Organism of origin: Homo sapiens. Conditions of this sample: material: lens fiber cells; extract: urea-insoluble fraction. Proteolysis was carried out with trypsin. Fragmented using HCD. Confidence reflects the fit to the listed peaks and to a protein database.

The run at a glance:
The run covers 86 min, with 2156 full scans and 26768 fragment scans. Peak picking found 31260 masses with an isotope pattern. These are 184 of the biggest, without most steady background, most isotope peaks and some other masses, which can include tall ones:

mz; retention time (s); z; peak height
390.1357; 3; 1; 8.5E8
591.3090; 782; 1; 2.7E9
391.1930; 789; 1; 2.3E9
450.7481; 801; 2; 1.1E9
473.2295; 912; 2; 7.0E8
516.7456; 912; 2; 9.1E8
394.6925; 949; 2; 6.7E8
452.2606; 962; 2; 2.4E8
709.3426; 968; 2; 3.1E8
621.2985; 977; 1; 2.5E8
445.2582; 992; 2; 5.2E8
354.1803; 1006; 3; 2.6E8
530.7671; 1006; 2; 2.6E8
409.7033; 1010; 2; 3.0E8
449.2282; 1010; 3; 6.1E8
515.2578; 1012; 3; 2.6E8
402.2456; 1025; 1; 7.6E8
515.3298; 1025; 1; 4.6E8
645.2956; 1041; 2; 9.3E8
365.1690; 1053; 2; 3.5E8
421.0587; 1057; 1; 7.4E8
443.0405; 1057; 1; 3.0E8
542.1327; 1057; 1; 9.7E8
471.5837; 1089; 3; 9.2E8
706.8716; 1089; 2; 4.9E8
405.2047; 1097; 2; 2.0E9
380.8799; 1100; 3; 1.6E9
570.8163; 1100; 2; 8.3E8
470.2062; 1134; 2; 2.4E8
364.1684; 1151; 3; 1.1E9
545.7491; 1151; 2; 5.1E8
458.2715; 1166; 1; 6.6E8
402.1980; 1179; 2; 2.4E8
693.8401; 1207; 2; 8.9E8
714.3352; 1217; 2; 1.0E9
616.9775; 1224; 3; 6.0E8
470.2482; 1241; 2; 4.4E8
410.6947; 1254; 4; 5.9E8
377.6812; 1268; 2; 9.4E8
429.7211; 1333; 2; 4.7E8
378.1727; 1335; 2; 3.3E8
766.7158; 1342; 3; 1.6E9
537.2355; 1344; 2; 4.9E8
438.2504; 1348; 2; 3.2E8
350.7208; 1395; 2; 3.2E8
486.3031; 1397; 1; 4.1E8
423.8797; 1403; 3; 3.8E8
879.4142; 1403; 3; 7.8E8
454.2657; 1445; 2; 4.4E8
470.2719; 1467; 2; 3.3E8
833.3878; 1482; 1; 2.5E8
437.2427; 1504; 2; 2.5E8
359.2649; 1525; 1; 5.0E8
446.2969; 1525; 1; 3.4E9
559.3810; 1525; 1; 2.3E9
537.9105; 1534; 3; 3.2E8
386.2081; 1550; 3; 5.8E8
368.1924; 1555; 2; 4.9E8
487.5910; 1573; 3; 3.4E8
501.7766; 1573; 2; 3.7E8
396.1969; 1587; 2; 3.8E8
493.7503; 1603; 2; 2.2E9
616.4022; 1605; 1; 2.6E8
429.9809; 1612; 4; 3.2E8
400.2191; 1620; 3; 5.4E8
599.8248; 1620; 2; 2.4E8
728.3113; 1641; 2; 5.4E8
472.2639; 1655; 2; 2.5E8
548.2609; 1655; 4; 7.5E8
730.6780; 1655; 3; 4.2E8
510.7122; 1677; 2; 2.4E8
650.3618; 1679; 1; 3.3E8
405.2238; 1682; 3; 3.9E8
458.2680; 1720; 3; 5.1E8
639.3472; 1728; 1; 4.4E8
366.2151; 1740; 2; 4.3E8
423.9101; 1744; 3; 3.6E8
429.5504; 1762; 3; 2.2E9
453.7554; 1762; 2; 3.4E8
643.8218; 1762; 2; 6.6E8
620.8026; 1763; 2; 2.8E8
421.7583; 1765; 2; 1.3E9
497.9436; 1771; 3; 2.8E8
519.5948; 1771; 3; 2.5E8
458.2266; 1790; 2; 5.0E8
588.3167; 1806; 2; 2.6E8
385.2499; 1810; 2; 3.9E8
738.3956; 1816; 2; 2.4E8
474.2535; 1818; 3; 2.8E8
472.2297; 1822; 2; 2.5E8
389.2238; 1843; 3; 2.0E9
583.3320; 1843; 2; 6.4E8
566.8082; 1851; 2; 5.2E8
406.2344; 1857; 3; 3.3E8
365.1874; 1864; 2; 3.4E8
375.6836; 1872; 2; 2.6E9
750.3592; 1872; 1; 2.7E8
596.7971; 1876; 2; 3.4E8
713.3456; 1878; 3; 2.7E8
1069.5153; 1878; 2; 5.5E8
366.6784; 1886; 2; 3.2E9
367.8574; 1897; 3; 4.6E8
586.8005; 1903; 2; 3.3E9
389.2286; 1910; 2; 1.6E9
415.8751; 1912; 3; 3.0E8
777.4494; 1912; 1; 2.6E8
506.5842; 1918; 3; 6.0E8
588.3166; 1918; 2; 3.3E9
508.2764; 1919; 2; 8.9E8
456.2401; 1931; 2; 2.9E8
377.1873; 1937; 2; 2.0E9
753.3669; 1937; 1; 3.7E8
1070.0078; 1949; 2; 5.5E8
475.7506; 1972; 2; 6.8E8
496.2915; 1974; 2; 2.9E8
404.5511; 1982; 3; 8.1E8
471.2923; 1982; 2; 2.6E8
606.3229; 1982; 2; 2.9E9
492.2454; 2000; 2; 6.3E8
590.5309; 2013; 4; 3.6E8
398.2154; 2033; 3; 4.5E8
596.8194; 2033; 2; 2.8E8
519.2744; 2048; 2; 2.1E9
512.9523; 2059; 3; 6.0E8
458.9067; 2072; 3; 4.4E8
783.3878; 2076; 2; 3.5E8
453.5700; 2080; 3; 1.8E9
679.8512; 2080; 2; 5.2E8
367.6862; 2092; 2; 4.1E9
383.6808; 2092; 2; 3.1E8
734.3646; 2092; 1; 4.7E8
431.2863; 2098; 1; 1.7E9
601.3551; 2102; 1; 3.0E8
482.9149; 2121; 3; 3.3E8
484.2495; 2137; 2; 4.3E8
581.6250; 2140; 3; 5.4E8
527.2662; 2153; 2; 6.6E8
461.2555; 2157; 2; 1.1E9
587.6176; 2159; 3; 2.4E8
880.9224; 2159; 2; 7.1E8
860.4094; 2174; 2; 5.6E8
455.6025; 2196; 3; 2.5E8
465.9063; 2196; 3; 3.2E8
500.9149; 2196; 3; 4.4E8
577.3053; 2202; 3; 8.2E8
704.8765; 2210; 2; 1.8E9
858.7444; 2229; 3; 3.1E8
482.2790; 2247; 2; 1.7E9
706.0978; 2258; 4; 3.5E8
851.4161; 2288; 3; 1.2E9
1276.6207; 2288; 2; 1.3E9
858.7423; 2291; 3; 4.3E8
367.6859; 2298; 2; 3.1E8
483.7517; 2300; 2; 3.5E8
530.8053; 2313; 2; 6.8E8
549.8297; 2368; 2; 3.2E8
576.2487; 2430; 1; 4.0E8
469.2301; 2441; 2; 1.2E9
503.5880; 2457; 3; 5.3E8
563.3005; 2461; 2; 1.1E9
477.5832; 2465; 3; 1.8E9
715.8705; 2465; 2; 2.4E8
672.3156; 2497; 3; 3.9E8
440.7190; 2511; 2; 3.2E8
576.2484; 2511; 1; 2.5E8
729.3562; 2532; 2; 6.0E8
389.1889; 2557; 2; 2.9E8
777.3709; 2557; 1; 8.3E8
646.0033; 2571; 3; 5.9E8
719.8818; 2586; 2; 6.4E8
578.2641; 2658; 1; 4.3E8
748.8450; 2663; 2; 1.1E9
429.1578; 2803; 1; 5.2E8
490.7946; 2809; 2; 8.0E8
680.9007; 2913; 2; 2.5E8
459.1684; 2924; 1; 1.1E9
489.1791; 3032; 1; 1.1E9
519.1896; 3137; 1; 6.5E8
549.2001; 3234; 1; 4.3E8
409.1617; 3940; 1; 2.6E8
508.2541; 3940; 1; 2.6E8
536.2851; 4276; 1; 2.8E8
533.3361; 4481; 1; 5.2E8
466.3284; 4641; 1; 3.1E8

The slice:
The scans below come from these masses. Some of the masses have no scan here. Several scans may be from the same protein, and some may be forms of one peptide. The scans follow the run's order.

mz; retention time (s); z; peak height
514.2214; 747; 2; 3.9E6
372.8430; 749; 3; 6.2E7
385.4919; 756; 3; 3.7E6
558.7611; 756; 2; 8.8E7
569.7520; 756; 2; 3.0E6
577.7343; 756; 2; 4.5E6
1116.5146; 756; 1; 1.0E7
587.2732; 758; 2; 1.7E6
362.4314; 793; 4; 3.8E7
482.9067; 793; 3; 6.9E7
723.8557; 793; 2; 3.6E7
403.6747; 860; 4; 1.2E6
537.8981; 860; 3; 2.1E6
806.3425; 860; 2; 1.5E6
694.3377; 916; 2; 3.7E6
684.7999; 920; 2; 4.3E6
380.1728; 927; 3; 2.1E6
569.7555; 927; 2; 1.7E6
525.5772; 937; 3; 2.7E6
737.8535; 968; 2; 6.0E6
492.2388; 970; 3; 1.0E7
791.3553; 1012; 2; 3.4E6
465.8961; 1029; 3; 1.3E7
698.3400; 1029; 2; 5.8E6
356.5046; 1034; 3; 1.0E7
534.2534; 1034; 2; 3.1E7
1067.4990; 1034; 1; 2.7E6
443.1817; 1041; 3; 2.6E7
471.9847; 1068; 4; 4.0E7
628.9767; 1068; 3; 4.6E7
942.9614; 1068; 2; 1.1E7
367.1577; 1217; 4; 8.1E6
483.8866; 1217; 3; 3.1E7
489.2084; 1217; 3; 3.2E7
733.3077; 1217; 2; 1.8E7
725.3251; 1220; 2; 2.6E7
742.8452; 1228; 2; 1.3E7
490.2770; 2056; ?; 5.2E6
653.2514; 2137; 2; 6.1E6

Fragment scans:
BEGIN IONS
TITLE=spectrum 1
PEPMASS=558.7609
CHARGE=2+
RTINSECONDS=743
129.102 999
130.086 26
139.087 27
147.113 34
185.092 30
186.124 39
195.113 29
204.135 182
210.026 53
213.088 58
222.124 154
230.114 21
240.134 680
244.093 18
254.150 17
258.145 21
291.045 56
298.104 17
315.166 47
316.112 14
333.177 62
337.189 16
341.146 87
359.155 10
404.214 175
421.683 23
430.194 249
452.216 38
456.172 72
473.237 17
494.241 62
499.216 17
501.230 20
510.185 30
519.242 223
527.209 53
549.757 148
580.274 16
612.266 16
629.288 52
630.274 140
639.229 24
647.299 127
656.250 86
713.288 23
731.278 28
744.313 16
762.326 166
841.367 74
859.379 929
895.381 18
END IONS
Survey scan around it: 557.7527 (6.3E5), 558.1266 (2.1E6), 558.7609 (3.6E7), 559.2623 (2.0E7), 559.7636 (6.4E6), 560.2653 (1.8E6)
Likeliest peptide: EKPDQDAEGK
How sure: high, 99%
Close rivals: none
Assignments: y1-H2O (129.102), y1-NH3 (130.086), y1 (147.113), PD-CO internal (185.092), y2-H2O (186.124), y2 (204.135), PD internal (213.088), b2-H2O (240.134), DQ internal (244.093), b2 (258.145), DAE-H2O internal (298.104), y3-H2O (315.166), DAE internal (316.112), y3 (333.177), b3-H2O (337.189), PDQ internal (341.146), y4 (404.214), y8-NH3++ (421.683), y8++ (430.194), b4-H2O (452.216), PDQD internal (456.172), y9++ (494.241), y5-H2O (501.230), y5 (519.242), PDQDA internal (527.209), precursor-H2O++ (549.757), b5-H2O (580.274), y6-H2O (629.288), y6-NH3 (630.274), y6 (647.299), PDQDAE internal (656.250), y7-H2O (744.313), y7 (762.326), y8-H2O (841.367), y8 (859.379), b8-H2O (895.381)

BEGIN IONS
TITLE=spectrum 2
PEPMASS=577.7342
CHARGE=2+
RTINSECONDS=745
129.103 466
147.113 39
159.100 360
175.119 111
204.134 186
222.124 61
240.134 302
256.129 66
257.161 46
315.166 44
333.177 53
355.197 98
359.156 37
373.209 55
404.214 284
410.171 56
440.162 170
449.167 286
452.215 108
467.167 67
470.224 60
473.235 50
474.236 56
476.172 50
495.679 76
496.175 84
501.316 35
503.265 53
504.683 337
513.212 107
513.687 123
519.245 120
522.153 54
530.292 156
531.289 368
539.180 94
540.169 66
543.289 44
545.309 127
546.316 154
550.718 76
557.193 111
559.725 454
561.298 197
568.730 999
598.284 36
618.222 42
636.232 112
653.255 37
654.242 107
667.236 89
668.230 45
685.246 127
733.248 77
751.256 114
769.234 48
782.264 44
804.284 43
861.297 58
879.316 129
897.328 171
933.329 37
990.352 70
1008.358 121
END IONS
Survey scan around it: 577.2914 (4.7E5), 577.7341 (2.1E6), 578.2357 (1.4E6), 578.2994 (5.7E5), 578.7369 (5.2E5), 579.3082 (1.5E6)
Compared with scan 1, the neutral mass is about 37.95 Da heavier. Shared peaks include that scan's y1, y2, y3 and y4. Shifted by that mass, divided by the ion's charge: that scan's y5 to 557.193, y6 to 685.246, y8 to 897.328, y8++ to 449.167, y9++ to 513.212.
Likeliest peptide: EKPDQDAEGK with a calcium ion in place of two protons (+37.947 Da) (unlocalised)
How sure: fairly high, 90%
Close rivals: none
Assignments: y1-H2O (129.103), y1 (147.113), y2 (204.134), b2-H2O (240.134), y3-H2O (315.166), y3 (333.177), b3 (355.197), y4 (404.214), y8-H2O++ (440.162), y8++ (449.167), b4-H2O (452.215), b8-H2O++ (467.167), b4 (470.224), b8++ (476.172), b9-H2O++ (495.679), b9-NH3++ (496.175), b9++ (504.683), y9++ (513.212), y5-H2O (539.180), y5 (557.193), precursor-H2O++ (568.730), b5 (598.284), y6-H2O (667.236), y6 (685.246), b6-H2O (733.248), b6 (751.256), y7-H2O (782.264), b7-H2O (804.284), y8-H2O (879.316), y8 (897.328), b8-H2O (933.329), b9-H2O (990.352), b9 (1008.358)

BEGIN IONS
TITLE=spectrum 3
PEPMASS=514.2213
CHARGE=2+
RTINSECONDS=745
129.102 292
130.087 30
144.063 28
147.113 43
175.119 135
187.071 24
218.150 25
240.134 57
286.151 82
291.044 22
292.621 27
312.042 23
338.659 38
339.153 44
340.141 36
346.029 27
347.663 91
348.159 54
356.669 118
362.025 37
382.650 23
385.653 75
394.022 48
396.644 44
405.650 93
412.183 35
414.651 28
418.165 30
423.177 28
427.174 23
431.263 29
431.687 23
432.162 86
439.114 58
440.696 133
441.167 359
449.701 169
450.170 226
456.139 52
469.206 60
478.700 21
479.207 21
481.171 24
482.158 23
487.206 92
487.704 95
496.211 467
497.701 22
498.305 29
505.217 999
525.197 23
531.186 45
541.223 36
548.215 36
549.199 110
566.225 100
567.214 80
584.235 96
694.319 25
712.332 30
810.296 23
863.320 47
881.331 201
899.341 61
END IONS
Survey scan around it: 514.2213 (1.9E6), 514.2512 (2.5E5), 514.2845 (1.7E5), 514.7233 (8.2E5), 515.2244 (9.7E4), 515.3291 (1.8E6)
Likeliest peptide: EGEKDAAAAK and a calcium ion in place of two protons (+37.947 Da), position not fixed by the fragments
How sure: fairly high, 90%
Close rivals: none
Assignments: y1-H2O (129.102), y1-NH3 (130.087), y1 (147.113), b2 (187.071), y2 (218.150), y6++ (292.621), y7-H2O++ (347.663), y7-NH3++ (348.159), y7++ (356.669), b8-H2O++ (396.644), b8++ (405.650), y8-H2O++ (412.183), y5 (431.263), b9-H2O++ (432.162), y9-H2O++ (440.696), b9++ (441.167), y9++ (449.701), EKD[Cation:Ca]A internal (482.158), precursor-H2O++ (505.217), y6-H2O (566.225), y6-NH3 (567.214), y6 (584.235), y7-H2O (694.319), y7 (712.332), b8 (810.296), b9-H2O (863.320), b9 (881.331)

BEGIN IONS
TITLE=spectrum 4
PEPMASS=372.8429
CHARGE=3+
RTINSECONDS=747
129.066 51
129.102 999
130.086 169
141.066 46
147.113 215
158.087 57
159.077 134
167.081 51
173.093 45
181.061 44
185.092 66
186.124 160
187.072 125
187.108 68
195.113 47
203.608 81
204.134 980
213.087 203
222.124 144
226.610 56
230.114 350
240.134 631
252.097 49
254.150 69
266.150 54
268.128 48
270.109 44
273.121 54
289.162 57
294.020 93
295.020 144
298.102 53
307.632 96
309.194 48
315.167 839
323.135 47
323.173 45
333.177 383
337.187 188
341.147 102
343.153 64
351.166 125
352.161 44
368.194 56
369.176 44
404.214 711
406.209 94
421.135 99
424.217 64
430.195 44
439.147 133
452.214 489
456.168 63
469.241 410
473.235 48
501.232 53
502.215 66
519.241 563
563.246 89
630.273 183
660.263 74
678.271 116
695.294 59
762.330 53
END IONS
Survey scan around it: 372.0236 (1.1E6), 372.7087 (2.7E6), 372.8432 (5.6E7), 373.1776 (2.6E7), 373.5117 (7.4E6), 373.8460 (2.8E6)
The same neutral mass as scan 1, in a different charge state and at about the same time. The peaks in common include scan 1's y1, y2, y3, y4, y5, y7 and y8++.
Likeliest peptide: EKPDQDAEGK
How sure: high, 99%
Close rivals: none
Assignments: y1-H2O (129.102), y1-NH3 (130.086), y1 (147.113), y3-H2O++ (158.087), DA-CO internal (159.077), PD-CO internal (185.092), y2-H2O (186.124), DA internal (187.072), y2-NH3 (187.108), y2 (204.134), PD internal (213.087), b4-H2O++ (226.610), b2-H2O (240.134), y3-H2O (315.167), y3 (333.177), b3-H2O (337.187), PDQ internal (341.147), y4 (404.214), y8++ (430.195), b4-H2O (452.214), KPDQ internal (469.241), y5-H2O (501.232), y5-NH3 (502.215), y5 (519.241), y6-NH3 (630.273), b6-H2O (695.294), y7 (762.330)

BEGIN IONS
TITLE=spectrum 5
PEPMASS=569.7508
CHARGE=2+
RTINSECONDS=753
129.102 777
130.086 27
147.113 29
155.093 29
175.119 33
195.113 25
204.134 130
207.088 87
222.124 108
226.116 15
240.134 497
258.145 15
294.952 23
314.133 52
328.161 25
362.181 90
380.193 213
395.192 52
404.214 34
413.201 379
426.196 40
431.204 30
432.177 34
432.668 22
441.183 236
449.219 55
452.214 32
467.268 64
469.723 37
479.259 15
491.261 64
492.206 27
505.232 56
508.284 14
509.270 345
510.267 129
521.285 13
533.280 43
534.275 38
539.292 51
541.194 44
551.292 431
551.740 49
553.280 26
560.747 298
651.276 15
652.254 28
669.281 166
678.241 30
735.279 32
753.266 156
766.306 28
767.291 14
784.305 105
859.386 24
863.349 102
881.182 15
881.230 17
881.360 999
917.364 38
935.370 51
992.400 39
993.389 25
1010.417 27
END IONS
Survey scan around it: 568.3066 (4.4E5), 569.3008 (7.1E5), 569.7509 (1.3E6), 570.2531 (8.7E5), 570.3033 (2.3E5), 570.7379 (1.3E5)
Compared with scan 1, the neutral mass is about 21.98 Da heavier. The peaks in common include scan 1's b2, y1, y2 and y4. Shifted by that mass, divided by the ion's charge: scan 1's y7 to 784.305, y8 to 881.360, y8++ to 441.183, y9++ to 505.232.
Likeliest peptide: EKPDQDAEGK with a sodium ion in place of a proton (+21.982 Da) (unlocalised)
How sure: fairly high, 90%
Close rivals: none
Assignments: y1-H2O (129.102), y1-NH3 (130.086), y1 (147.113), y2 (204.134), b2-H2O (240.134), b2 (258.145), y4 (404.214), y8-H2O++ (432.177), y8-NH3++ (432.668), y8++ (441.183), b4 (492.206), y9++ (505.232), precursor-H2O++ (560.747), y7-H2O (766.306), y7 (784.305), y8-H2O (863.349), y8 (881.360), b8-H2O (917.364), b8 (935.370), b9 (992.400)

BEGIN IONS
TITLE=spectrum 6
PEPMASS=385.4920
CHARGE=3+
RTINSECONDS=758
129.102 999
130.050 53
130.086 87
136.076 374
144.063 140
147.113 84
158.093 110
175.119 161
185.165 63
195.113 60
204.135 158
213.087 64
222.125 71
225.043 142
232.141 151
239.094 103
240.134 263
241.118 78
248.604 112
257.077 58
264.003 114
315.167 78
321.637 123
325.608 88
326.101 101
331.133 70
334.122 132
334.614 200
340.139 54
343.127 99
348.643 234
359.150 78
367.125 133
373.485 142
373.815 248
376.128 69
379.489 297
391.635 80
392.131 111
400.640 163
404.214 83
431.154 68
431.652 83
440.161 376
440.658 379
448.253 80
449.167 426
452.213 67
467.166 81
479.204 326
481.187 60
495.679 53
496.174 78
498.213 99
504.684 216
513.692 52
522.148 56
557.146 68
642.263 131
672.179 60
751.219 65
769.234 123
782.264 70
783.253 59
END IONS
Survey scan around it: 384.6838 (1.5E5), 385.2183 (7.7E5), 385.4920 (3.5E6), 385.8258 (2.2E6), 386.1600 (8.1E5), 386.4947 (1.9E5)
Same neutral mass as scan 2, in a different charge state and at about the same time. Recurring here: that scan's b9++, y1, y2, y4 and y8++.
Likeliest peptide: EKPDQDAEGK with a calcium ion in place of two protons (+37.947 Da) (unlocalised)
How sure: fairly high, 90%
Close rivals: none
Assignments: y1-H2O (129.102), y1-NH3 (130.086), y1 (147.113), y2 (204.135), PD internal (213.087), b2-H2O (240.134), b2-NH3 (241.118), y3-H2O (315.167), y6-H2O++ (334.122), y6-NH3++ (334.614), y6++ (343.127), b6-H2O++ (367.125), b6++ (376.128), precursor-H2O+++ (379.489), y7-H2O++ (391.635), y7-NH3++ (392.131), y7++ (400.640), y4 (404.214), y8-H2O++ (440.161), y8-H2O++ M+1 (440.658), y8++ (449.167), b4-H2O (452.213), b8-H2O++ (467.166), b9-H2O++ (495.679), b9-NH3++ (496.174), b9++ (504.684), y7-H2O (782.264), y7-NH3 (783.253)

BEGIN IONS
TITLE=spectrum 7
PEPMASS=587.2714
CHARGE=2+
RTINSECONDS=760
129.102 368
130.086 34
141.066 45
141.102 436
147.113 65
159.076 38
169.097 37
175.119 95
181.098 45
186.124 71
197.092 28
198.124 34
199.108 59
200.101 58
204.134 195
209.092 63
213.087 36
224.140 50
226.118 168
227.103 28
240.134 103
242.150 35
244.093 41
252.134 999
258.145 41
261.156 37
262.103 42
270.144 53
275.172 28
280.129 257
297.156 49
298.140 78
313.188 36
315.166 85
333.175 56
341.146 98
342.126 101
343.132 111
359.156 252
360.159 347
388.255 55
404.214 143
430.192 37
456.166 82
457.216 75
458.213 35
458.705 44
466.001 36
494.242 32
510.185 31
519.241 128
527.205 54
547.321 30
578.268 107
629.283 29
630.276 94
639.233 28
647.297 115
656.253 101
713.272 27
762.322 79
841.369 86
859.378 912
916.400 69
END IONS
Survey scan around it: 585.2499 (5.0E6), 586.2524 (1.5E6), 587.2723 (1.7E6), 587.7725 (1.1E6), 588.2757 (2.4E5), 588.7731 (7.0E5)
Compared with scan 1, the neutral mass is about 57.02 Da heavier. The peaks in common include that scan's y3, y4, y5, y6, y7, y8, y8++ and y9++. Shifted by that mass: scan 1's b2 to 315.166.
Likeliest peptide: [Carbamidomethyl]-EKPDQDAEGK
How sure: low, 60%
Close rivals: E[Carbamidomethyl]KPDQDAEGK [very low, 10%]; something else [very low, 30%]
Assignments (first sequence): y1-H2O (129.102), y1-NH3 (130.086), y1 (147.113), a1 (159.076), y2-H2O (186.124), y2 (204.134), b2-H2O (297.156), b2-NH3 (298.140), b2 (315.166), y3 (333.175), PDQ internal (341.146), y4 (404.214), y8++ (430.192), y9++ (494.242), y5 (519.241), precursor-H2O++ (578.268), y6-H2O (629.283), y6-NH3 (630.276), y6 (647.297), PDQDAE internal (656.253), y7 (762.322), b7 (841.369), y8 (859.378)

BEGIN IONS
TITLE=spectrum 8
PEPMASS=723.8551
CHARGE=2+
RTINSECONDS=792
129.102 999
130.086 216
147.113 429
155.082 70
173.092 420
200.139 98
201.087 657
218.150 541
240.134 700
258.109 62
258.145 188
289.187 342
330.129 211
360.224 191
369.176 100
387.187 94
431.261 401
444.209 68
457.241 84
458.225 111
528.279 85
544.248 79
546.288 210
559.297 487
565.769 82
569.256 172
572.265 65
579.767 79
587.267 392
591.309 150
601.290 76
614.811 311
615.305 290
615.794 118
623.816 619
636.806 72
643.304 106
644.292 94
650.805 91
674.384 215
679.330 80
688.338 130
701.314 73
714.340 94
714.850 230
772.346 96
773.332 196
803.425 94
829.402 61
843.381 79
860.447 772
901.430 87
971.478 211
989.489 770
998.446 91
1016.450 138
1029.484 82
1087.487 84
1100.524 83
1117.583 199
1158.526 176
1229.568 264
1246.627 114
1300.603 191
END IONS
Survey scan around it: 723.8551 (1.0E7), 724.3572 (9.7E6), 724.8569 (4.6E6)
Against scan 3, the neutral mass is about 419.27 Da heavier. Shared peaks include that scan's y1, y2 and y5. Moved by the same mass, divided by the ion's charge: that scan's b8 to 1229.568 (b12 here), b9 to 1300.603 (b13 here), b9++ to 650.805 (b13++ here).
Likeliest peptide: AEEKEGEKDAAAAK
How sure: high, 99%
Close rivals: none
Assignments: y1-H2O (129.102), y1-NH3 (130.086), y1 (147.113), a2 (173.092), y2-H2O (200.139), b2 (201.087), y2 (218.150), EK-H2O internal (240.134), DAA internal (258.109), EK internal (258.145), y3 (289.187), b3 (330.129), y4 (360.224), EEK-H2O internal (369.176), EEK internal (387.187), y5 (431.261), EKEG internal (444.209), b4 (458.225), y6-H2O (528.279), b10++ (544.248), y6 (546.288), y11++ (559.297), b5-H2O (569.256), b11++ (579.767), b5 (587.267), y12-H2O++ (614.811), y12-NH3++ (615.305), y12++ (623.816), b6 (644.292), b13++ (650.805), y7 (674.384), y13-H2O++ (679.330), y13++ (688.338), precursor-H2O++ (714.850), b7 (773.332), y8 (803.425), y9 (860.447), b8 (901.430), y10-H2O (971.478), y10 (989.489), b9-H2O (998.446), b9 (1016.450), b10 (1087.487), y11 (1117.583), b11 (1158.526), b12 (1229.568), y12 (1246.627), b13 (1300.603)

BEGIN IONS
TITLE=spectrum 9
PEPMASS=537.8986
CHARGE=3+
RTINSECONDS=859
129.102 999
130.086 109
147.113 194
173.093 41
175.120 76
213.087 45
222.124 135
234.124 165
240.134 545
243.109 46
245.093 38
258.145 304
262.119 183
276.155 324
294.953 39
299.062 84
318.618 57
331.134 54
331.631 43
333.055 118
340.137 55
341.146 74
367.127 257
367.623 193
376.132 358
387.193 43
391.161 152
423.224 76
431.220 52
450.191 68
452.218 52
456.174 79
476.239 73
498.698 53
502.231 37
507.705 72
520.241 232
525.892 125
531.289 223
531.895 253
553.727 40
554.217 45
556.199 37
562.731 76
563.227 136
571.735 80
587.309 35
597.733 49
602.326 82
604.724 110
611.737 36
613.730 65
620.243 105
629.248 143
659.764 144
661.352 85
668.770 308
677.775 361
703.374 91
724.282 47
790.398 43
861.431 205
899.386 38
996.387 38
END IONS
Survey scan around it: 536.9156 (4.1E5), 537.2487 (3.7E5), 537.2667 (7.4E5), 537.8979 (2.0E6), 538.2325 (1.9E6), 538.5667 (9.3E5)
Compared with scan 6, this peptide measures about 457.22 Da heavier. Shared peaks include scan 6's b6++ and y1. Moved by the same mass, divided by the ion's charge: scan 6's y2 to 661.352 (y6 here), y4 to 861.431 (y8 here), y6++ to 571.735 (y10++ here), y7++ to 629.248 (y11++ here), y8++ to 677.775 (y12++ here).
Likeliest peptide: EKPDQDAEGKAEEK with a calcium ion in place of two protons (+37.947 Da) (unlocalised)
How sure: fairly high, 90%
Close rivals: none
Assignments: y1-H2O (129.102), y1-NH3 (130.086), y1 (147.113), PD internal (213.087), b2-H2O (240.134), b2 (258.145), y2 (276.155), PDQ internal (341.146), b6-H2O++ (367.127), b6-NH3++ (367.623), b6++ (376.132), y8++ (431.220), b4-H2O (452.218), y4 (476.239), y9-H2O++ (498.698), y9++ (507.705), precursor-H2O+++ (531.895), y10-H2O++ (562.731), y10-NH3++ (563.227), y10++ (571.735), y5-NH3 (587.309), y11-H2O++ (620.243), y11++ (629.248), b12-H2O++ (659.764), y6 (661.352), b12++ (668.770), y12++ (677.775), b13-H2O++ (724.282), y7 (790.398), y8 (861.431), y9-H2O (996.387)

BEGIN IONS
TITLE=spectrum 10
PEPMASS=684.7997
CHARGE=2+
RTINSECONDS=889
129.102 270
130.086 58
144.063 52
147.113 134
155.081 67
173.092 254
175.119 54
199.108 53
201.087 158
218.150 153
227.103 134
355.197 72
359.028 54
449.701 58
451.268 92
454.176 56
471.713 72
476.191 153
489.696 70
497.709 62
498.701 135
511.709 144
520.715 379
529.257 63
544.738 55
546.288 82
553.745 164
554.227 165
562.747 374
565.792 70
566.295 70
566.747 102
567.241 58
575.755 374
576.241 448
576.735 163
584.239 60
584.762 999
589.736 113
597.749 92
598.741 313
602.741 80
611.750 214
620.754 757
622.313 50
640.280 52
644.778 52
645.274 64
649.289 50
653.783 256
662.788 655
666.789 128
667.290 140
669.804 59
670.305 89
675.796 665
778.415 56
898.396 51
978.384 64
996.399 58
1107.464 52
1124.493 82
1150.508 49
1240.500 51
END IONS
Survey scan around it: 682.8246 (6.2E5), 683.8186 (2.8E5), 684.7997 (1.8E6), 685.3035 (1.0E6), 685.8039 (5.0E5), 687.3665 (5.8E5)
Likeliest peptide: AEPEKTEGAAEAK with a calcium ion in place of two protons (+37.947 Da); the site is not settled
How sure: fairly high, 90%
Close rivals: none
Assignments: y1-H2O (129.102), y1-NH3 (130.086), y1 (147.113), a2 (173.092), EP-CO internal (199.108), b2 (201.087), y2 (218.150), EP internal (227.103), b9++ (476.191), b10++ (511.709), y6-NH3 (529.257), y6 (546.288), y11-H2O++ (575.755), y11++ (584.762), b12-H2O++ (602.741), b12++ (611.750), y12-H2O++ (640.280), y12++ (649.289), precursor-H2O++ (675.796), y11-H2O (1150.508)

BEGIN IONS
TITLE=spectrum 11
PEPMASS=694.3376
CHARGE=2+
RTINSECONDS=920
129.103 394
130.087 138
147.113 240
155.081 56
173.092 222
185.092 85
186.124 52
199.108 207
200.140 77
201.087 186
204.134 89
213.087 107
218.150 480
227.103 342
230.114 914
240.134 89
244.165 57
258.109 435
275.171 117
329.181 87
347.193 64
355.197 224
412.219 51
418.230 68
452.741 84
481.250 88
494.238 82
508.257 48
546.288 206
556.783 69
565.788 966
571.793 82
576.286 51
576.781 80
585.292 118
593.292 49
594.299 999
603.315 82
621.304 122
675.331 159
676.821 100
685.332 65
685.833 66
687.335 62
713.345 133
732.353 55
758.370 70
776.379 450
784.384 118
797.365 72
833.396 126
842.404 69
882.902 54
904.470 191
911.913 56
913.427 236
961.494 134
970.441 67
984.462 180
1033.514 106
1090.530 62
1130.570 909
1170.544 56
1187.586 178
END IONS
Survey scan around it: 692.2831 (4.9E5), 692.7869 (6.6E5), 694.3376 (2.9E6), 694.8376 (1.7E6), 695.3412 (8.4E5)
Relative to scan 10, the neutral mass is about 19.08 Da heavier. The peaks in common include that scan's y1, y2 and y6.
Likeliest peptide: [Carbamidomethyl]-AEPEKTEGAAEAK
How sure: low, 60%
Close rivals: AE[Carbamidomethyl]PEKTEGAAEAK [very low, 10%]; something else [very low, 30%]
Assignments (first sequence): y1-H2O (129.103), y1-NH3 (130.087), y1 (147.113), AE-CO internal (173.092), EP-CO internal (199.108), y2-H2O (200.140), AE internal (201.087), y2 (218.150), EP internal (227.103), a2 (230.114), b2 (258.109), y3-H2O (329.181), y3 (347.193), PEK internal (355.197), y4 (418.230), y9++ (452.741), y10-H2O++ (508.257), y6 (546.288), y11-H2O++ (556.783), y11++ (565.788), PEKTE internal (585.292), y12-H2O++ (621.304), y7 (675.331), precursor-H2O++ (685.332), precursor-H2O++ M+1 (685.833), b6 (713.345), y8-H2O (758.370), y8 (776.379), y9 (904.470), b9 (970.441), y10 (1033.514), y11 (1130.570)

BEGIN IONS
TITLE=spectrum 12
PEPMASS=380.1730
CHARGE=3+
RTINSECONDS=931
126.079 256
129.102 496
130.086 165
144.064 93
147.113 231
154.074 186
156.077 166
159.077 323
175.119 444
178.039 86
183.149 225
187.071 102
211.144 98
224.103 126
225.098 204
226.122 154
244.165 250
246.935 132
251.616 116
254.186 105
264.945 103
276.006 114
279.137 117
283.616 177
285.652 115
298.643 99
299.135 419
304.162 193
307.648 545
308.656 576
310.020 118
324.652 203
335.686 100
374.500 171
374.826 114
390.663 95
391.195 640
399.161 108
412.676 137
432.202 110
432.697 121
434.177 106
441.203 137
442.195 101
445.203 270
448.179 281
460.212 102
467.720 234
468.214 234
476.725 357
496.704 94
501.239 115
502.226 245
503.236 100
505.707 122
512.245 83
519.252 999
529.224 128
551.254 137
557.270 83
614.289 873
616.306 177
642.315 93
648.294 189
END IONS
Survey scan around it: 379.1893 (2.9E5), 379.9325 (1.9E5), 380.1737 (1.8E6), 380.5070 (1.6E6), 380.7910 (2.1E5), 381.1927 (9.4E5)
Likeliest peptide: DAAAAKEEAPK with a calcium ion in place of two protons (+37.947 Da) (unlocalised)
How sure: fairly high, 90%
Close rivals: none
Assignments: y1-H2O (129.102), y1-NH3 (130.086), y1 (147.113), a2 (159.077), b2 (187.071), y2 (244.165), precursor-NH3+++ (374.500), y8-H2O++ (432.202), y8-NH3++ (432.697), y8++ (441.203), b9++ (448.179), y9-H2O++ (467.720), y9-NH3++ (468.214), y9++ (476.725), b10++ (496.704), y10-H2O++ (503.236), y10++ (512.245)

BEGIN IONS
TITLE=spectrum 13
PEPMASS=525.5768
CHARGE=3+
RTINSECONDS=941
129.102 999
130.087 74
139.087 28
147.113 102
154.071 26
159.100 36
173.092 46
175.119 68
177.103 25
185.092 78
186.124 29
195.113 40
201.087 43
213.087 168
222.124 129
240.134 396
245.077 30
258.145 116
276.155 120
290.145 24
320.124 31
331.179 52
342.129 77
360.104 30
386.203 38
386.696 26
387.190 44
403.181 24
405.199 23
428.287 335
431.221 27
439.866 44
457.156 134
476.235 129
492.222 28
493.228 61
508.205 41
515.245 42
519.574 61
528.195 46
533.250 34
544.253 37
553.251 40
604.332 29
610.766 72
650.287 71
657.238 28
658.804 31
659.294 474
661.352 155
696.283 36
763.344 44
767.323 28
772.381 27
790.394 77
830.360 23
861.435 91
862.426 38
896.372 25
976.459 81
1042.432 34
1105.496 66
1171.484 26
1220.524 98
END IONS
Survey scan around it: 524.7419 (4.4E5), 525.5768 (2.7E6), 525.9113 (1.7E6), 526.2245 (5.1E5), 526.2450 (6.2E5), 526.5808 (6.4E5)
Compared with scan 9, this peptide measures about 36.97 Da lighter. The peaks in common include that scan's b2, y1, y2, y4, y6, y7, y8 and y8++. Shifted by that mass, divided by the ion's charge: scan 9's b12++ to 650.287, y10++ to 553.251, y11++ to 610.766, y12++ to 659.294.
Likeliest peptide: EKPDQ[Deamidated]DAEGKAEEK
How sure: high, 99%
Close rivals: none
Assignments: y1-H2O (129.102), y1-NH3 (130.087), y1 (147.113), AE-CO internal (173.092), PD-CO internal (185.092), GK internal (186.124), AE internal (201.087), PD internal (213.087), b2-H2O (240.134), DQ[Deamidated] internal (245.077), b2 (258.145), y2 (276.155), y6++ (331.179), PDQ[Deamidated] internal (342.129), DQ[Deamidated]D internal (360.104), AEGK internal (386.203), y7-H2O++ (386.696), y3-H2O (387.190), y3 (405.199), y8++ (431.221), y12+++ (439.866), PDQ[Deamidated]D internal (457.156), y4 (476.235), precursor-H2O+++ (519.574), PDQ[Deamidated]DA internal (528.195), y10-H2O++ (544.253), y10++ (553.251), y5 (604.332), y11++ (610.766), b12++ (650.287), PDQ[Deamidated]DAE internal (657.238), y12++ (659.294), y6 (661.352), b6-H2O (696.283), b7-H2O (767.323), y7-H2O (772.381), y7 (790.394), y8 (861.435), y9 (976.459), y10 (1105.496), y11 (1220.524)

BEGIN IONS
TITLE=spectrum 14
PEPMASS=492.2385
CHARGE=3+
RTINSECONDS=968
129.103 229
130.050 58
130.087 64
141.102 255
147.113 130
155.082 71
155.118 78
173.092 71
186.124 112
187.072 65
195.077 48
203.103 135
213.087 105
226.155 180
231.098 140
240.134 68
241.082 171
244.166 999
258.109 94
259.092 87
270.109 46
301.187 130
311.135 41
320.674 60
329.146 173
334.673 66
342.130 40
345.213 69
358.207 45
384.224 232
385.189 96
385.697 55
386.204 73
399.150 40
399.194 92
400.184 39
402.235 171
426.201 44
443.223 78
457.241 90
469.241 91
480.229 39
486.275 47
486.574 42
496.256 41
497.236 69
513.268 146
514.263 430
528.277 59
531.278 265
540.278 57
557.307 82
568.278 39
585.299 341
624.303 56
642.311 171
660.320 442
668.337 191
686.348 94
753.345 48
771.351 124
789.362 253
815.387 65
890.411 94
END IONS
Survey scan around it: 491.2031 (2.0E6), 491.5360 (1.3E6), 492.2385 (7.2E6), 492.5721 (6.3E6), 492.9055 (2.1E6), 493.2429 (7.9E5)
Likeliest peptide: [Carbamidomethyl]-KAEGAATEEEGTPK
How sure: fairly high, 90%
Close rivals: none
Assignments: y1-H2O (129.103), y1-NH3 (130.087), y1 (147.113), AT-H2O internal (155.082), AT internal (173.092), b1 (186.124), EG internal (187.072), TE-CO internal (203.103), TE-H2O internal (213.087), y2-H2O (226.155), TE internal (231.098), b2-NH3 (240.134), EE-H2O internal (241.082), y2 (244.166), AEG internal (258.109), EE internal (259.092), AEGA internal (329.146), b7-H2O++ (334.673), y3 (345.213), a3 (358.207), y4-H2O (384.224), b3 (386.204), b8-H2O++ (399.194), y4 (402.235), b4-NH3 (426.201), b4 (443.223), b5-H2O (496.256), b5-NH3 (497.236), y5-H2O (513.268), b5 (514.263), y5 (531.278), a6 (557.307), b6-NH3 (568.278), b6 (585.299), y6-H2O (642.311), y6 (660.320), b7-H2O (668.337), b7 (686.348), y7-H2O (771.351), y7 (789.362), b8 (815.387), y8 (890.411)

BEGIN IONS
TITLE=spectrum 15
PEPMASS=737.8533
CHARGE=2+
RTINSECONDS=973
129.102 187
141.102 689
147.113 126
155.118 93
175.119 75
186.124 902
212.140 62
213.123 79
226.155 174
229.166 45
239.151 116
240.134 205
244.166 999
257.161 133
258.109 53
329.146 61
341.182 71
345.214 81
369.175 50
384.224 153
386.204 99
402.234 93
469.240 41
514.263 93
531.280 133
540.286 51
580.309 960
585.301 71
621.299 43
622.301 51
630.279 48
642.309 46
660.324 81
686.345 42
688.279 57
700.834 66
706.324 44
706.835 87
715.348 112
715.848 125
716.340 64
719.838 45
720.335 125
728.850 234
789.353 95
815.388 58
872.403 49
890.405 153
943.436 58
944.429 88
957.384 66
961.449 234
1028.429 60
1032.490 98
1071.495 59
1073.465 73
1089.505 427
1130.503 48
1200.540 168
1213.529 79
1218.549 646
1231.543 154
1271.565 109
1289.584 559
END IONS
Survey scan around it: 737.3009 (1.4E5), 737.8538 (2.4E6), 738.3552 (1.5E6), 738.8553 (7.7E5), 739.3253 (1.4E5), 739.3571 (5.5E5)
Same neutral mass as scan 14, in a different charge state and at about the same time. The peaks in common include scan 14's y1, y2, y3, y4, y5, y6, y7 and y8.
Likeliest peptide: [Carbamidomethyl]-KAEGAATEEEGTPK
How sure: medium, 80%
Close rivals: K[Carbamidomethyl]AEGAATEEEGTPK [very low, 10%]
Assignments (first sequence): y1-H2O (129.102), y1 (147.113), b1 (186.124), y2-H2O (226.155), a2 (229.166), b2-H2O (239.151), b2-NH3 (240.134), y2 (244.166), b2 (257.161), AEG internal (258.109), AEGA internal (329.146), y3 (345.214), b3-NH3 (369.175), y4-H2O (384.224), b3 (386.204), y4 (402.234), b5 (514.263), y5 (531.280), b6 (585.301), y6-H2O (642.309), y6 (660.324), b7 (686.345), precursor-H2O++ (728.850), y7 (789.353), b8 (815.388), y8-H2O (872.403), y8 (890.405), y9-H2O (943.436), b9 (944.429), y9 (961.449), y10 (1032.490), y11-H2O (1071.495), b10 (1073.465), y11 (1089.505), b11 (1130.503), y12-H2O (1200.540), b12-H2O (1213.529), y12 (1218.549), b12 (1231.543), y13-H2O (1271.565), y13 (1289.584)

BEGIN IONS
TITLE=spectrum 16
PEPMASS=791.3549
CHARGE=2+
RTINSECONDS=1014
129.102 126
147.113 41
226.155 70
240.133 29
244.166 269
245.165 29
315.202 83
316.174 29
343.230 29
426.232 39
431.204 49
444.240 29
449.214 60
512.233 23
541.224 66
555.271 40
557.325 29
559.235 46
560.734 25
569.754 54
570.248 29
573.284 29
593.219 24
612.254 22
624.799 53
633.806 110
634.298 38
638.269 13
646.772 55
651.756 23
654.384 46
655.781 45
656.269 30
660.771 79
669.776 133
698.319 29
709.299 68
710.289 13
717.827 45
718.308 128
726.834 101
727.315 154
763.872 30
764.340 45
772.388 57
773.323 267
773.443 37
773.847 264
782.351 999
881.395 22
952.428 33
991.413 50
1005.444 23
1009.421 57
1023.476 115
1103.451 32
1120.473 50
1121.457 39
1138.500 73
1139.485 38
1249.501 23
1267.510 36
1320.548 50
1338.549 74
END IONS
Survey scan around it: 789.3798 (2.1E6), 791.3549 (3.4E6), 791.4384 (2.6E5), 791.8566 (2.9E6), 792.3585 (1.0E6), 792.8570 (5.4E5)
Likeliest peptide: none found

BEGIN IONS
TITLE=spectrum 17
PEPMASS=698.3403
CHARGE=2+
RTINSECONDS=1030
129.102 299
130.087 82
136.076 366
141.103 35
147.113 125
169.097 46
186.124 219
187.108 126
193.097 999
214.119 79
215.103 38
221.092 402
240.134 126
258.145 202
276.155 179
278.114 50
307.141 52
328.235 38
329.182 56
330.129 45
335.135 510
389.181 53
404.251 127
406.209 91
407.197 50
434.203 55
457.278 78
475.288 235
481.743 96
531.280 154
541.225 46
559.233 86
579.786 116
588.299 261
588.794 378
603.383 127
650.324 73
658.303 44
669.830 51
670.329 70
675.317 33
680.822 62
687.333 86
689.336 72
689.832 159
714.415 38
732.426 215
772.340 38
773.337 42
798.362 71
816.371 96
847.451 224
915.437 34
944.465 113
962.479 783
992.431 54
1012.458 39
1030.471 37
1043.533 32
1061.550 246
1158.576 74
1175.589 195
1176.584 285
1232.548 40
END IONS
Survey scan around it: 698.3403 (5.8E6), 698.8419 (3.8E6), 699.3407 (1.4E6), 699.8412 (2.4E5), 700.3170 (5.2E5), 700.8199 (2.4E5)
Likeliest peptide: GYNVN[Deamidated]DEKAKEK
How sure: high, 99%
Close rivals: none
Assignments: y1-H2O (129.102), y1-NH3 (130.087), imm. Y (136.076), y1 (147.113), NV-CO internal (186.124), VN[Deamidated]-CO internal (187.108), a2 (193.097), NV internal (214.119), VN[Deamidated] internal (215.103), b2 (221.092), y2-H2O (258.145), y2 (276.155), YN internal (278.114), a3 (307.141), KAK internal (328.235), EKA internal (329.182), VN[Deamidated]D internal (330.129), b3 (335.135), y3 (404.251), a4 (406.209), b4 (434.203), y4-H2O (457.278), y4 (475.288), y8++ (481.743), y9++ (531.280), y10-NH3++ (579.786), y10++ (588.299), y5 (603.383), y11++ (669.830), y11++ M+1 (670.329), precursor-H2O++ (689.336), precursor-NH3++ (689.832), y6-H2O (714.415), y6 (732.426), y7 (847.451), y8-H2O (944.465), y8 (962.479), b9 (992.431), y9-H2O (1043.533), y9 (1061.550), y10 (1175.589), b11-NH3 (1232.548)

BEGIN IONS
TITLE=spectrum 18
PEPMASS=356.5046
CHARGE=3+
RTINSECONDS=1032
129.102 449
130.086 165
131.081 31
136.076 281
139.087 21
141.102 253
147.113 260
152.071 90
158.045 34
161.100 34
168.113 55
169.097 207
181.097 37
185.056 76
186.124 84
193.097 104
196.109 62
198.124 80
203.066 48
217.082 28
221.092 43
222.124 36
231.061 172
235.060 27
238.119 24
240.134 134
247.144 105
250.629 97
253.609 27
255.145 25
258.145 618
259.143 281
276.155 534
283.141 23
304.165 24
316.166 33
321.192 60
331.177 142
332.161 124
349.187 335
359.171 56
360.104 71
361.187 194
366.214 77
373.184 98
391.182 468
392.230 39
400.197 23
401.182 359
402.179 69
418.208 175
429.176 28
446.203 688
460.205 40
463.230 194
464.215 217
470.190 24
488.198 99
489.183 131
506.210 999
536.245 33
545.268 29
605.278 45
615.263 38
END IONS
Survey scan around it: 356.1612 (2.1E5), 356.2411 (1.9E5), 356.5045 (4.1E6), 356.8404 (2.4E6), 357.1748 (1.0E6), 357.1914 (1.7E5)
Likeliest peptide: KGYNVN[Deamidated]DEK
How sure: high, 99%
Close rivals: none
Assignments: y1-H2O (129.102), y1-NH3 (130.086), imm. Y (136.076), y1 (147.113), b2-H2O (168.113), b2-NH3 (169.097), b2 (186.124), GY-CO internal (193.097), N[Deamidated]D-CO internal (203.066), GY internal (221.092), N[Deamidated]D internal (231.061), y4++ (253.609), y2-H2O (258.145), y2 (276.155), a3 (321.192), b3-H2O (331.177), b3-NH3 (332.161), b3 (349.187), N[Deamidated]DE internal (360.104), y3 (391.182), b4-NH3 (446.203), b4 (463.230), y4-H2O (488.198), y4-NH3 (489.183), y4 (506.210), b5-NH3 (545.268), y5 (605.278)

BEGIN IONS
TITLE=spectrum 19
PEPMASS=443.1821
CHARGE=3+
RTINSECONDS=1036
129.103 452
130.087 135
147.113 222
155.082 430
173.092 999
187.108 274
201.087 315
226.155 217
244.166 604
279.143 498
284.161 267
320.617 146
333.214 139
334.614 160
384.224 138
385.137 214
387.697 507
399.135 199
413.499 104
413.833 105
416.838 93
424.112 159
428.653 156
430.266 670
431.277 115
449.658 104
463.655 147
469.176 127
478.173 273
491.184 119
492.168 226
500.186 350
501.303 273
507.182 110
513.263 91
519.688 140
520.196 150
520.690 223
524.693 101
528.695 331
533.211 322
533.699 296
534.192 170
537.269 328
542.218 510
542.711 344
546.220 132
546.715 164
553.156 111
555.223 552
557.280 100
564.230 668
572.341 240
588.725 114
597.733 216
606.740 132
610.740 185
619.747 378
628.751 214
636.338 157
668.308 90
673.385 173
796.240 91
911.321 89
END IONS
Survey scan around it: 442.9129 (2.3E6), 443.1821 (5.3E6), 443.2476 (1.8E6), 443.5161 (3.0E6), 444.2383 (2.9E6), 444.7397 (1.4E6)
Likeliest peptide: AEGAATEEEGTPK and a calcium ion in place of two protons (+37.947 Da), position not fixed by the fragments
How sure: low, 40%
Close rivals: something else [low, 60%]
Assignments: y1-H2O (129.103), y1-NH3 (130.087), y1 (147.113), a2 (173.092), b2 (201.087), y2-H2O (226.155), y2 (244.166), y4-H2O (384.224), y5-H2O (513.263), y11-H2O++ (555.223), y11++ (564.230), y12-H2O++ (619.747), y12++ (628.751)

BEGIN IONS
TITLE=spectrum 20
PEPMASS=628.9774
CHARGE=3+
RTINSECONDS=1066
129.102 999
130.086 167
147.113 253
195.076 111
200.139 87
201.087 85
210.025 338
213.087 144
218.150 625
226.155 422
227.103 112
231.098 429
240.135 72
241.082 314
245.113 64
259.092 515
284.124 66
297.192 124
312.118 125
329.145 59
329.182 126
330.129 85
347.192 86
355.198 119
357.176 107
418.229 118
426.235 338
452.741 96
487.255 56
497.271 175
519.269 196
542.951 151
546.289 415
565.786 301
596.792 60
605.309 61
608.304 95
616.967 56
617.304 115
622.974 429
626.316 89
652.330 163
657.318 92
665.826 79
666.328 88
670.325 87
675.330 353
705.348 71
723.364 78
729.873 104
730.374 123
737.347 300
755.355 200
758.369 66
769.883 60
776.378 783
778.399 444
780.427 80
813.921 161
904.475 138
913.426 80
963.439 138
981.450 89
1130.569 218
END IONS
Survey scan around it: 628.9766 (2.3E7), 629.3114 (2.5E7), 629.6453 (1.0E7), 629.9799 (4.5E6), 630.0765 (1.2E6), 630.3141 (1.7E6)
Compared with scan 10, the neutral mass is about 516.33 Da heavier. The peaks in common include scan 10's y1, y2 and y6.
Likeliest peptide: EEAPKAEPEKTEGAAEAK
How sure: high, 99%
Close rivals: none
Assignments: y1-H2O (129.102), y1-NH3 (130.086), y1 (147.113), y2-H2O (200.139), EA internal (201.087), y2 (218.150), PK internal (226.155), EP internal (227.103), a2 (231.098), b2-H2O (241.082), b2 (259.092), APK internal (297.192), b3-H2O (312.118), EGAA internal (329.145), y3-H2O (329.182), b3 (330.129), y3 (347.192), PEK internal (355.198), y4 (418.229), EAPK internal (426.235), y9++ (452.741), y15+++ (519.269), y16+++ (542.951), y6 (546.289), y11++ (565.786), b11-H2O++ (596.792), b6-H2O (608.304), precursor-H2O+++ (622.974), b6 (626.316), PKAEPE internal (652.330), y7-H2O (657.318), y13++ (665.826), y13++ M+1 (666.328), b12++ (670.325), y7 (675.330), y14++ (729.873), y14++ M+1 (730.374), b7-H2O (737.347), b7 (755.355), y8-H2O (758.369), y8 (776.378), y15++ (778.399), y16++ (813.921), y9 (904.475), b9-H2O (963.439), b9 (981.450), y11 (1130.569)

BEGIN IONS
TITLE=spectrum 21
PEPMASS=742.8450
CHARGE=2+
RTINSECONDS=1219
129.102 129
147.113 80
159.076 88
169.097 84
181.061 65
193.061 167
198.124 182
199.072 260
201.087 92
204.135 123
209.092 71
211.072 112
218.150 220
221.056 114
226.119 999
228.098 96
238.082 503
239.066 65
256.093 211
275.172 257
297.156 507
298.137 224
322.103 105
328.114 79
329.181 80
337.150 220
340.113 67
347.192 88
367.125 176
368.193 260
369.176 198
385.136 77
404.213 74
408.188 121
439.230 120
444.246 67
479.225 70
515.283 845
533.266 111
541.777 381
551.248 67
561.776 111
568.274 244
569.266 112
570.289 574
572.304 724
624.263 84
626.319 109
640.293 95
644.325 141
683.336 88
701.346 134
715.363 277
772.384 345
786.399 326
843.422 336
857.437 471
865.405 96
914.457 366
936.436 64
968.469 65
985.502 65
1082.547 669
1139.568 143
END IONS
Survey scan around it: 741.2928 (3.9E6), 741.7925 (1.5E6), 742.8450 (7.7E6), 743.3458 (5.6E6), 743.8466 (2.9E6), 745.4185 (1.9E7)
Likeliest peptide: ESE[Carbamidomethyl]PQAAAEPAEAK
How sure: very low, 25%
Close rivals: [Carbamidomethyl]-ESEPQAAAEPAEAK [very low, 25%]; E[Carbamidomethyl]SEPQAAAEPAEAK [very low, 20%]; something else [very low, 30%]
Assignments (first sequence): y1-H2O (129.102), y1 (147.113), b2-H2O (199.072), y2 (218.150), PQA internal (297.156), y3-H2O (329.181), y3 (347.192), PQAA internal (368.193), AAEP internal (369.176), b3-H2O (385.136), PQAAA internal (439.230), y5 (515.283), y11-NH3++ (533.266), y11++ (541.777), PQAAAE internal (568.274), y6-H2O (626.319), y6 (644.325), y7 (715.363), y8 (786.399), y9 (857.437), y10-NH3 (968.469), y10 (985.502), y11 (1082.547)

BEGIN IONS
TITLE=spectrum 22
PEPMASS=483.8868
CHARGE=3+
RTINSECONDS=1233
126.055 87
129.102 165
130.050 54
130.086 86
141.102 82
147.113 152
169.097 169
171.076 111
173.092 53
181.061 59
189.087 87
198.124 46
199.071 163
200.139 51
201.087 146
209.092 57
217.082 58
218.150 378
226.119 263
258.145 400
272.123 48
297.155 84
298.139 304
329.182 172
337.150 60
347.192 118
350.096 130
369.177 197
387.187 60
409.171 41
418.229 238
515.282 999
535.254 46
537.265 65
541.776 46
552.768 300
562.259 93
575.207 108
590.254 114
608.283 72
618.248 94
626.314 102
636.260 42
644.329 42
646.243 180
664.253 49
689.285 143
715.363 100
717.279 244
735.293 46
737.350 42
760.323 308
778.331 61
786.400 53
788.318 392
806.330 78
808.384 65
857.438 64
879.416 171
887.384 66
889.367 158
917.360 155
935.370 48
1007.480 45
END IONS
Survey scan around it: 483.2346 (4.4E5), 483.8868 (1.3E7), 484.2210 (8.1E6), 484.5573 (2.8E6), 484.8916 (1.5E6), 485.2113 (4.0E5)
Likeliest peptide: ESEPQAAAEPAEAK with a sodium ion in place of a proton (+21.982 Da) (unlocalised)
How sure: fairly high, 90%
Close rivals: none
Assignments: y1-H2O (129.102), y1-NH3 (130.086), PA-CO internal (141.102), y1 (147.113), PA internal (169.097), AE-CO internal (173.092), a2 (189.087), PQ-CO internal (198.124), b2-H2O (199.071), y2-H2O (200.139), AE internal (201.087), b2 (217.082), y2 (218.150), PQ internal (226.119), y5++ (258.145), AAE internal (272.123), PQA internal (297.155), AEP internal (298.139), y3-H2O (329.182), y3 (347.192), b3-H2O (350.096), AAEP internal (369.177), y4 (418.229), y5 (515.282), y11++ (541.776), b5-H2O (575.207), y12-H2O++ (608.283), y6-H2O (626.314), a6 (636.260), y6 (644.329), b6-H2O (646.243), b6 (664.253), y7 (715.363), b7-H2O (717.279), b7 (735.293), a8 (778.331), y8 (786.400), b8-H2O (788.318), b8 (806.330), y9 (857.438), b9-H2O (917.360), b9 (935.370)

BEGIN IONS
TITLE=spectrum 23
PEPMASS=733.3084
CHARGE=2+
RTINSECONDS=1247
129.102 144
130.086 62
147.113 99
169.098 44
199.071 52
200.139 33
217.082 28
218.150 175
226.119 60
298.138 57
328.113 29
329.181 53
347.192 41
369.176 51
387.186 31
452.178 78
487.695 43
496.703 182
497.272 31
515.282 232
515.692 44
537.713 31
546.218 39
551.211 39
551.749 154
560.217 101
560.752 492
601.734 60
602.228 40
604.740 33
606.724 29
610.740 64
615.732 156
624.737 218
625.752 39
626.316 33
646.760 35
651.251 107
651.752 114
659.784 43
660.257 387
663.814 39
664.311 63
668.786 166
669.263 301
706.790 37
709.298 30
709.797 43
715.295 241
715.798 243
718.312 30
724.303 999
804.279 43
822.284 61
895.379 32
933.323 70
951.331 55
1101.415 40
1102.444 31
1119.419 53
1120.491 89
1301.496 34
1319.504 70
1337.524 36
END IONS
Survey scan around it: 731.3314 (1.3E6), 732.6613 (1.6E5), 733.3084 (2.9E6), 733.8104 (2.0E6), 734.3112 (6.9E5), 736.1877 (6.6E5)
Relative to scan 22, the neutral mass is about 15.96 Da heavier. The peaks in common include scan 22's b2, y1, y2, y3 and y5. Moved by the same mass: scan 22's b9 to 951.331.
Likeliest peptide: ESEPQAAAEPAEAK with a calcium ion in place of two protons (+37.947 Da) (unlocalised)
How sure: fairly high, 90%
Close rivals: none
Assignments: y1-H2O (129.102), y1-NH3 (130.086), y1 (147.113), PA internal (169.098), b2-H2O (199.071), y2-H2O (200.139), b2 (217.082), y2 (218.150), PQ internal (226.119), PAE internal (298.138), b3-H2O (328.113), y3-H2O (329.181), y3 (347.192), PAEA internal (369.176), y5-H2O (497.272), y5 (515.282), y11-H2O++ (551.749), y11++ (560.752), y13-H2O++ (659.784), y13++ (668.786), precursor-H2O++ (724.303), y9 (895.379), b9-H2O (933.323), b9 (951.331), b11-H2O (1101.415), b11 (1119.419), y11 (1120.491), b13-H2O (1301.496), b13 (1319.504)

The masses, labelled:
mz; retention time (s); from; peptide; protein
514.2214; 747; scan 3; EGEKDAAAAK plus a calcium ion in place of two protons (+37.947 Da), site not determined; BASP1
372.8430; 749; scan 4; EKPDQDAEGK; BASP1
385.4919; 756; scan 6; EKPDQDAEGK, carrying a calcium ion in place of two protons (+37.947 Da) at an undetermined site; BASP1
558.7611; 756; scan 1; EKPDQDAEGK; BASP1
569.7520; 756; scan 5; EKPDQDAEGK plus a sodium ion in place of a proton (+21.982 Da), site not determined; BASP1
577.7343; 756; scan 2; EKPDQDAEGK and a calcium ion in place of two protons (+37.947 Da), position not fixed by the fragments; BASP1
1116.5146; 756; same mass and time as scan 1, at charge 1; EKPDQDAEGK; BASP1
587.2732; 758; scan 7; [Carbamidomethyl]-EKPDQDAEGK (uncertain); BASP1, if the peptide is right
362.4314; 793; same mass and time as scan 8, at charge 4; AEEKEGEKDAAAAK; BASP1
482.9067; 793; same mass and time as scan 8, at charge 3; AEEKEGEKDAAAAK; BASP1
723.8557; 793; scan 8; AEEKEGEKDAAAAK; BASP1
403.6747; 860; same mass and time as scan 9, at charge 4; EKPDQDAEGKAEEK with a calcium ion in place of two protons (+37.947 Da); the site is not settled; BASP1
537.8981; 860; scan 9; EKPDQDAEGKAEEK with a calcium ion in place of two protons (+37.947 Da); the site is not settled; BASP1
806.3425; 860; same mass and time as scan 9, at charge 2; EKPDQDAEGKAEEK plus a calcium ion in place of two protons (+37.947 Da), site not determined; BASP1
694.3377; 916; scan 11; [Carbamidomethyl]-AEPEKTEGAAEAK (uncertain); BASP1, if the peptide is right
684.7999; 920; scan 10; AEPEKTEGAAEAK with a calcium ion in place of two protons (+37.947 Da); the site is not settled; BASP1
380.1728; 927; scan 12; DAAAAKEEAPK and a calcium ion in place of two protons (+37.947 Da), position not fixed by the fragments; BASP1
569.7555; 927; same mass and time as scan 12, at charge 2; DAAAAKEEAPK with a calcium ion in place of two protons (+37.947 Da); the site is not settled; BASP1
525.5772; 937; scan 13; EKPDQ[Deamidated]DAEGKAEEK; BASP1
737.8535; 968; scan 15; [Carbamidomethyl]-KAEGAATEEEGTPK (site uncertain); BASP1
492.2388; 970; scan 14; [Carbamidomethyl]-KAEGAATEEEGTPK; BASP1
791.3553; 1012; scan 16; unassigned; -
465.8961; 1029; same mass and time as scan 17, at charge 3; GYNVN[Deamidated]DEKAKEK; BASP1
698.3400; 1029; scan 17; GYNVN[Deamidated]DEKAKEK; BASP1
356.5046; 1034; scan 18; KGYNVN[Deamidated]DEK; BASP1
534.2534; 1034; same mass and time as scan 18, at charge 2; KGYNVN[Deamidated]DEK; BASP1
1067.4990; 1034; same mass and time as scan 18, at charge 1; KGYNVN[Deamidated]DEK; BASP1
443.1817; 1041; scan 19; AEGAATEEEGTPK with a calcium ion in place of two protons (+37.947 Da); the site is not settled (only a guess); BASP1, if the peptide is right
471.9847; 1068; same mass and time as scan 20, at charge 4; EEAPKAEPEKTEGAAEAK; BASP1
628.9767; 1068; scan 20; EEAPKAEPEKTEGAAEAK; BASP1
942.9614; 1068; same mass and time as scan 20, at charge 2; EEAPKAEPEKTEGAAEAK; BASP1
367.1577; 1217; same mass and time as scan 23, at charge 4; ESEPQAAAEPAEAK, carrying a calcium ion in place of two protons (+37.947 Da) at an undetermined site; BASP1
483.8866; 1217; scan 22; ESEPQAAAEPAEAK with a sodium ion in place of a proton (+21.982 Da); the site is not settled; BASP1
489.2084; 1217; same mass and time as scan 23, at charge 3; ESEPQAAAEPAEAK + a calcium ion in place of two protons (+37.947 Da) (site open); BASP1
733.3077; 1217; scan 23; ESEPQAAAEPAEAK plus a calcium ion in place of two protons (+37.947 Da), site not determined; BASP1
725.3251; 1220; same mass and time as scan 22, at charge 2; ESEPQAAAEPAEAK with a sodium ion in place of a proton (+21.982 Da); the site is not settled; BASP1
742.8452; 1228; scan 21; ESE[Carbamidomethyl]PQAAAEPAEAK (only a guess); BASP1, if the peptide is right
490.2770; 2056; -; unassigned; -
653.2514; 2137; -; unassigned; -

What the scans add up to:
- Scans 1, 2, 3, 4, 5, 6, 8, 9, 10, 12, 13, 14, 15, 17, 18, 20, 22 and 23: 11 peptides of Brain acid soluble protein 1 (BASP1, P80723). These scans cover residues 10-22, 25-52 and 56-97 of its 227 residues. Scans 7, 11, 19 and 21 may belong here too.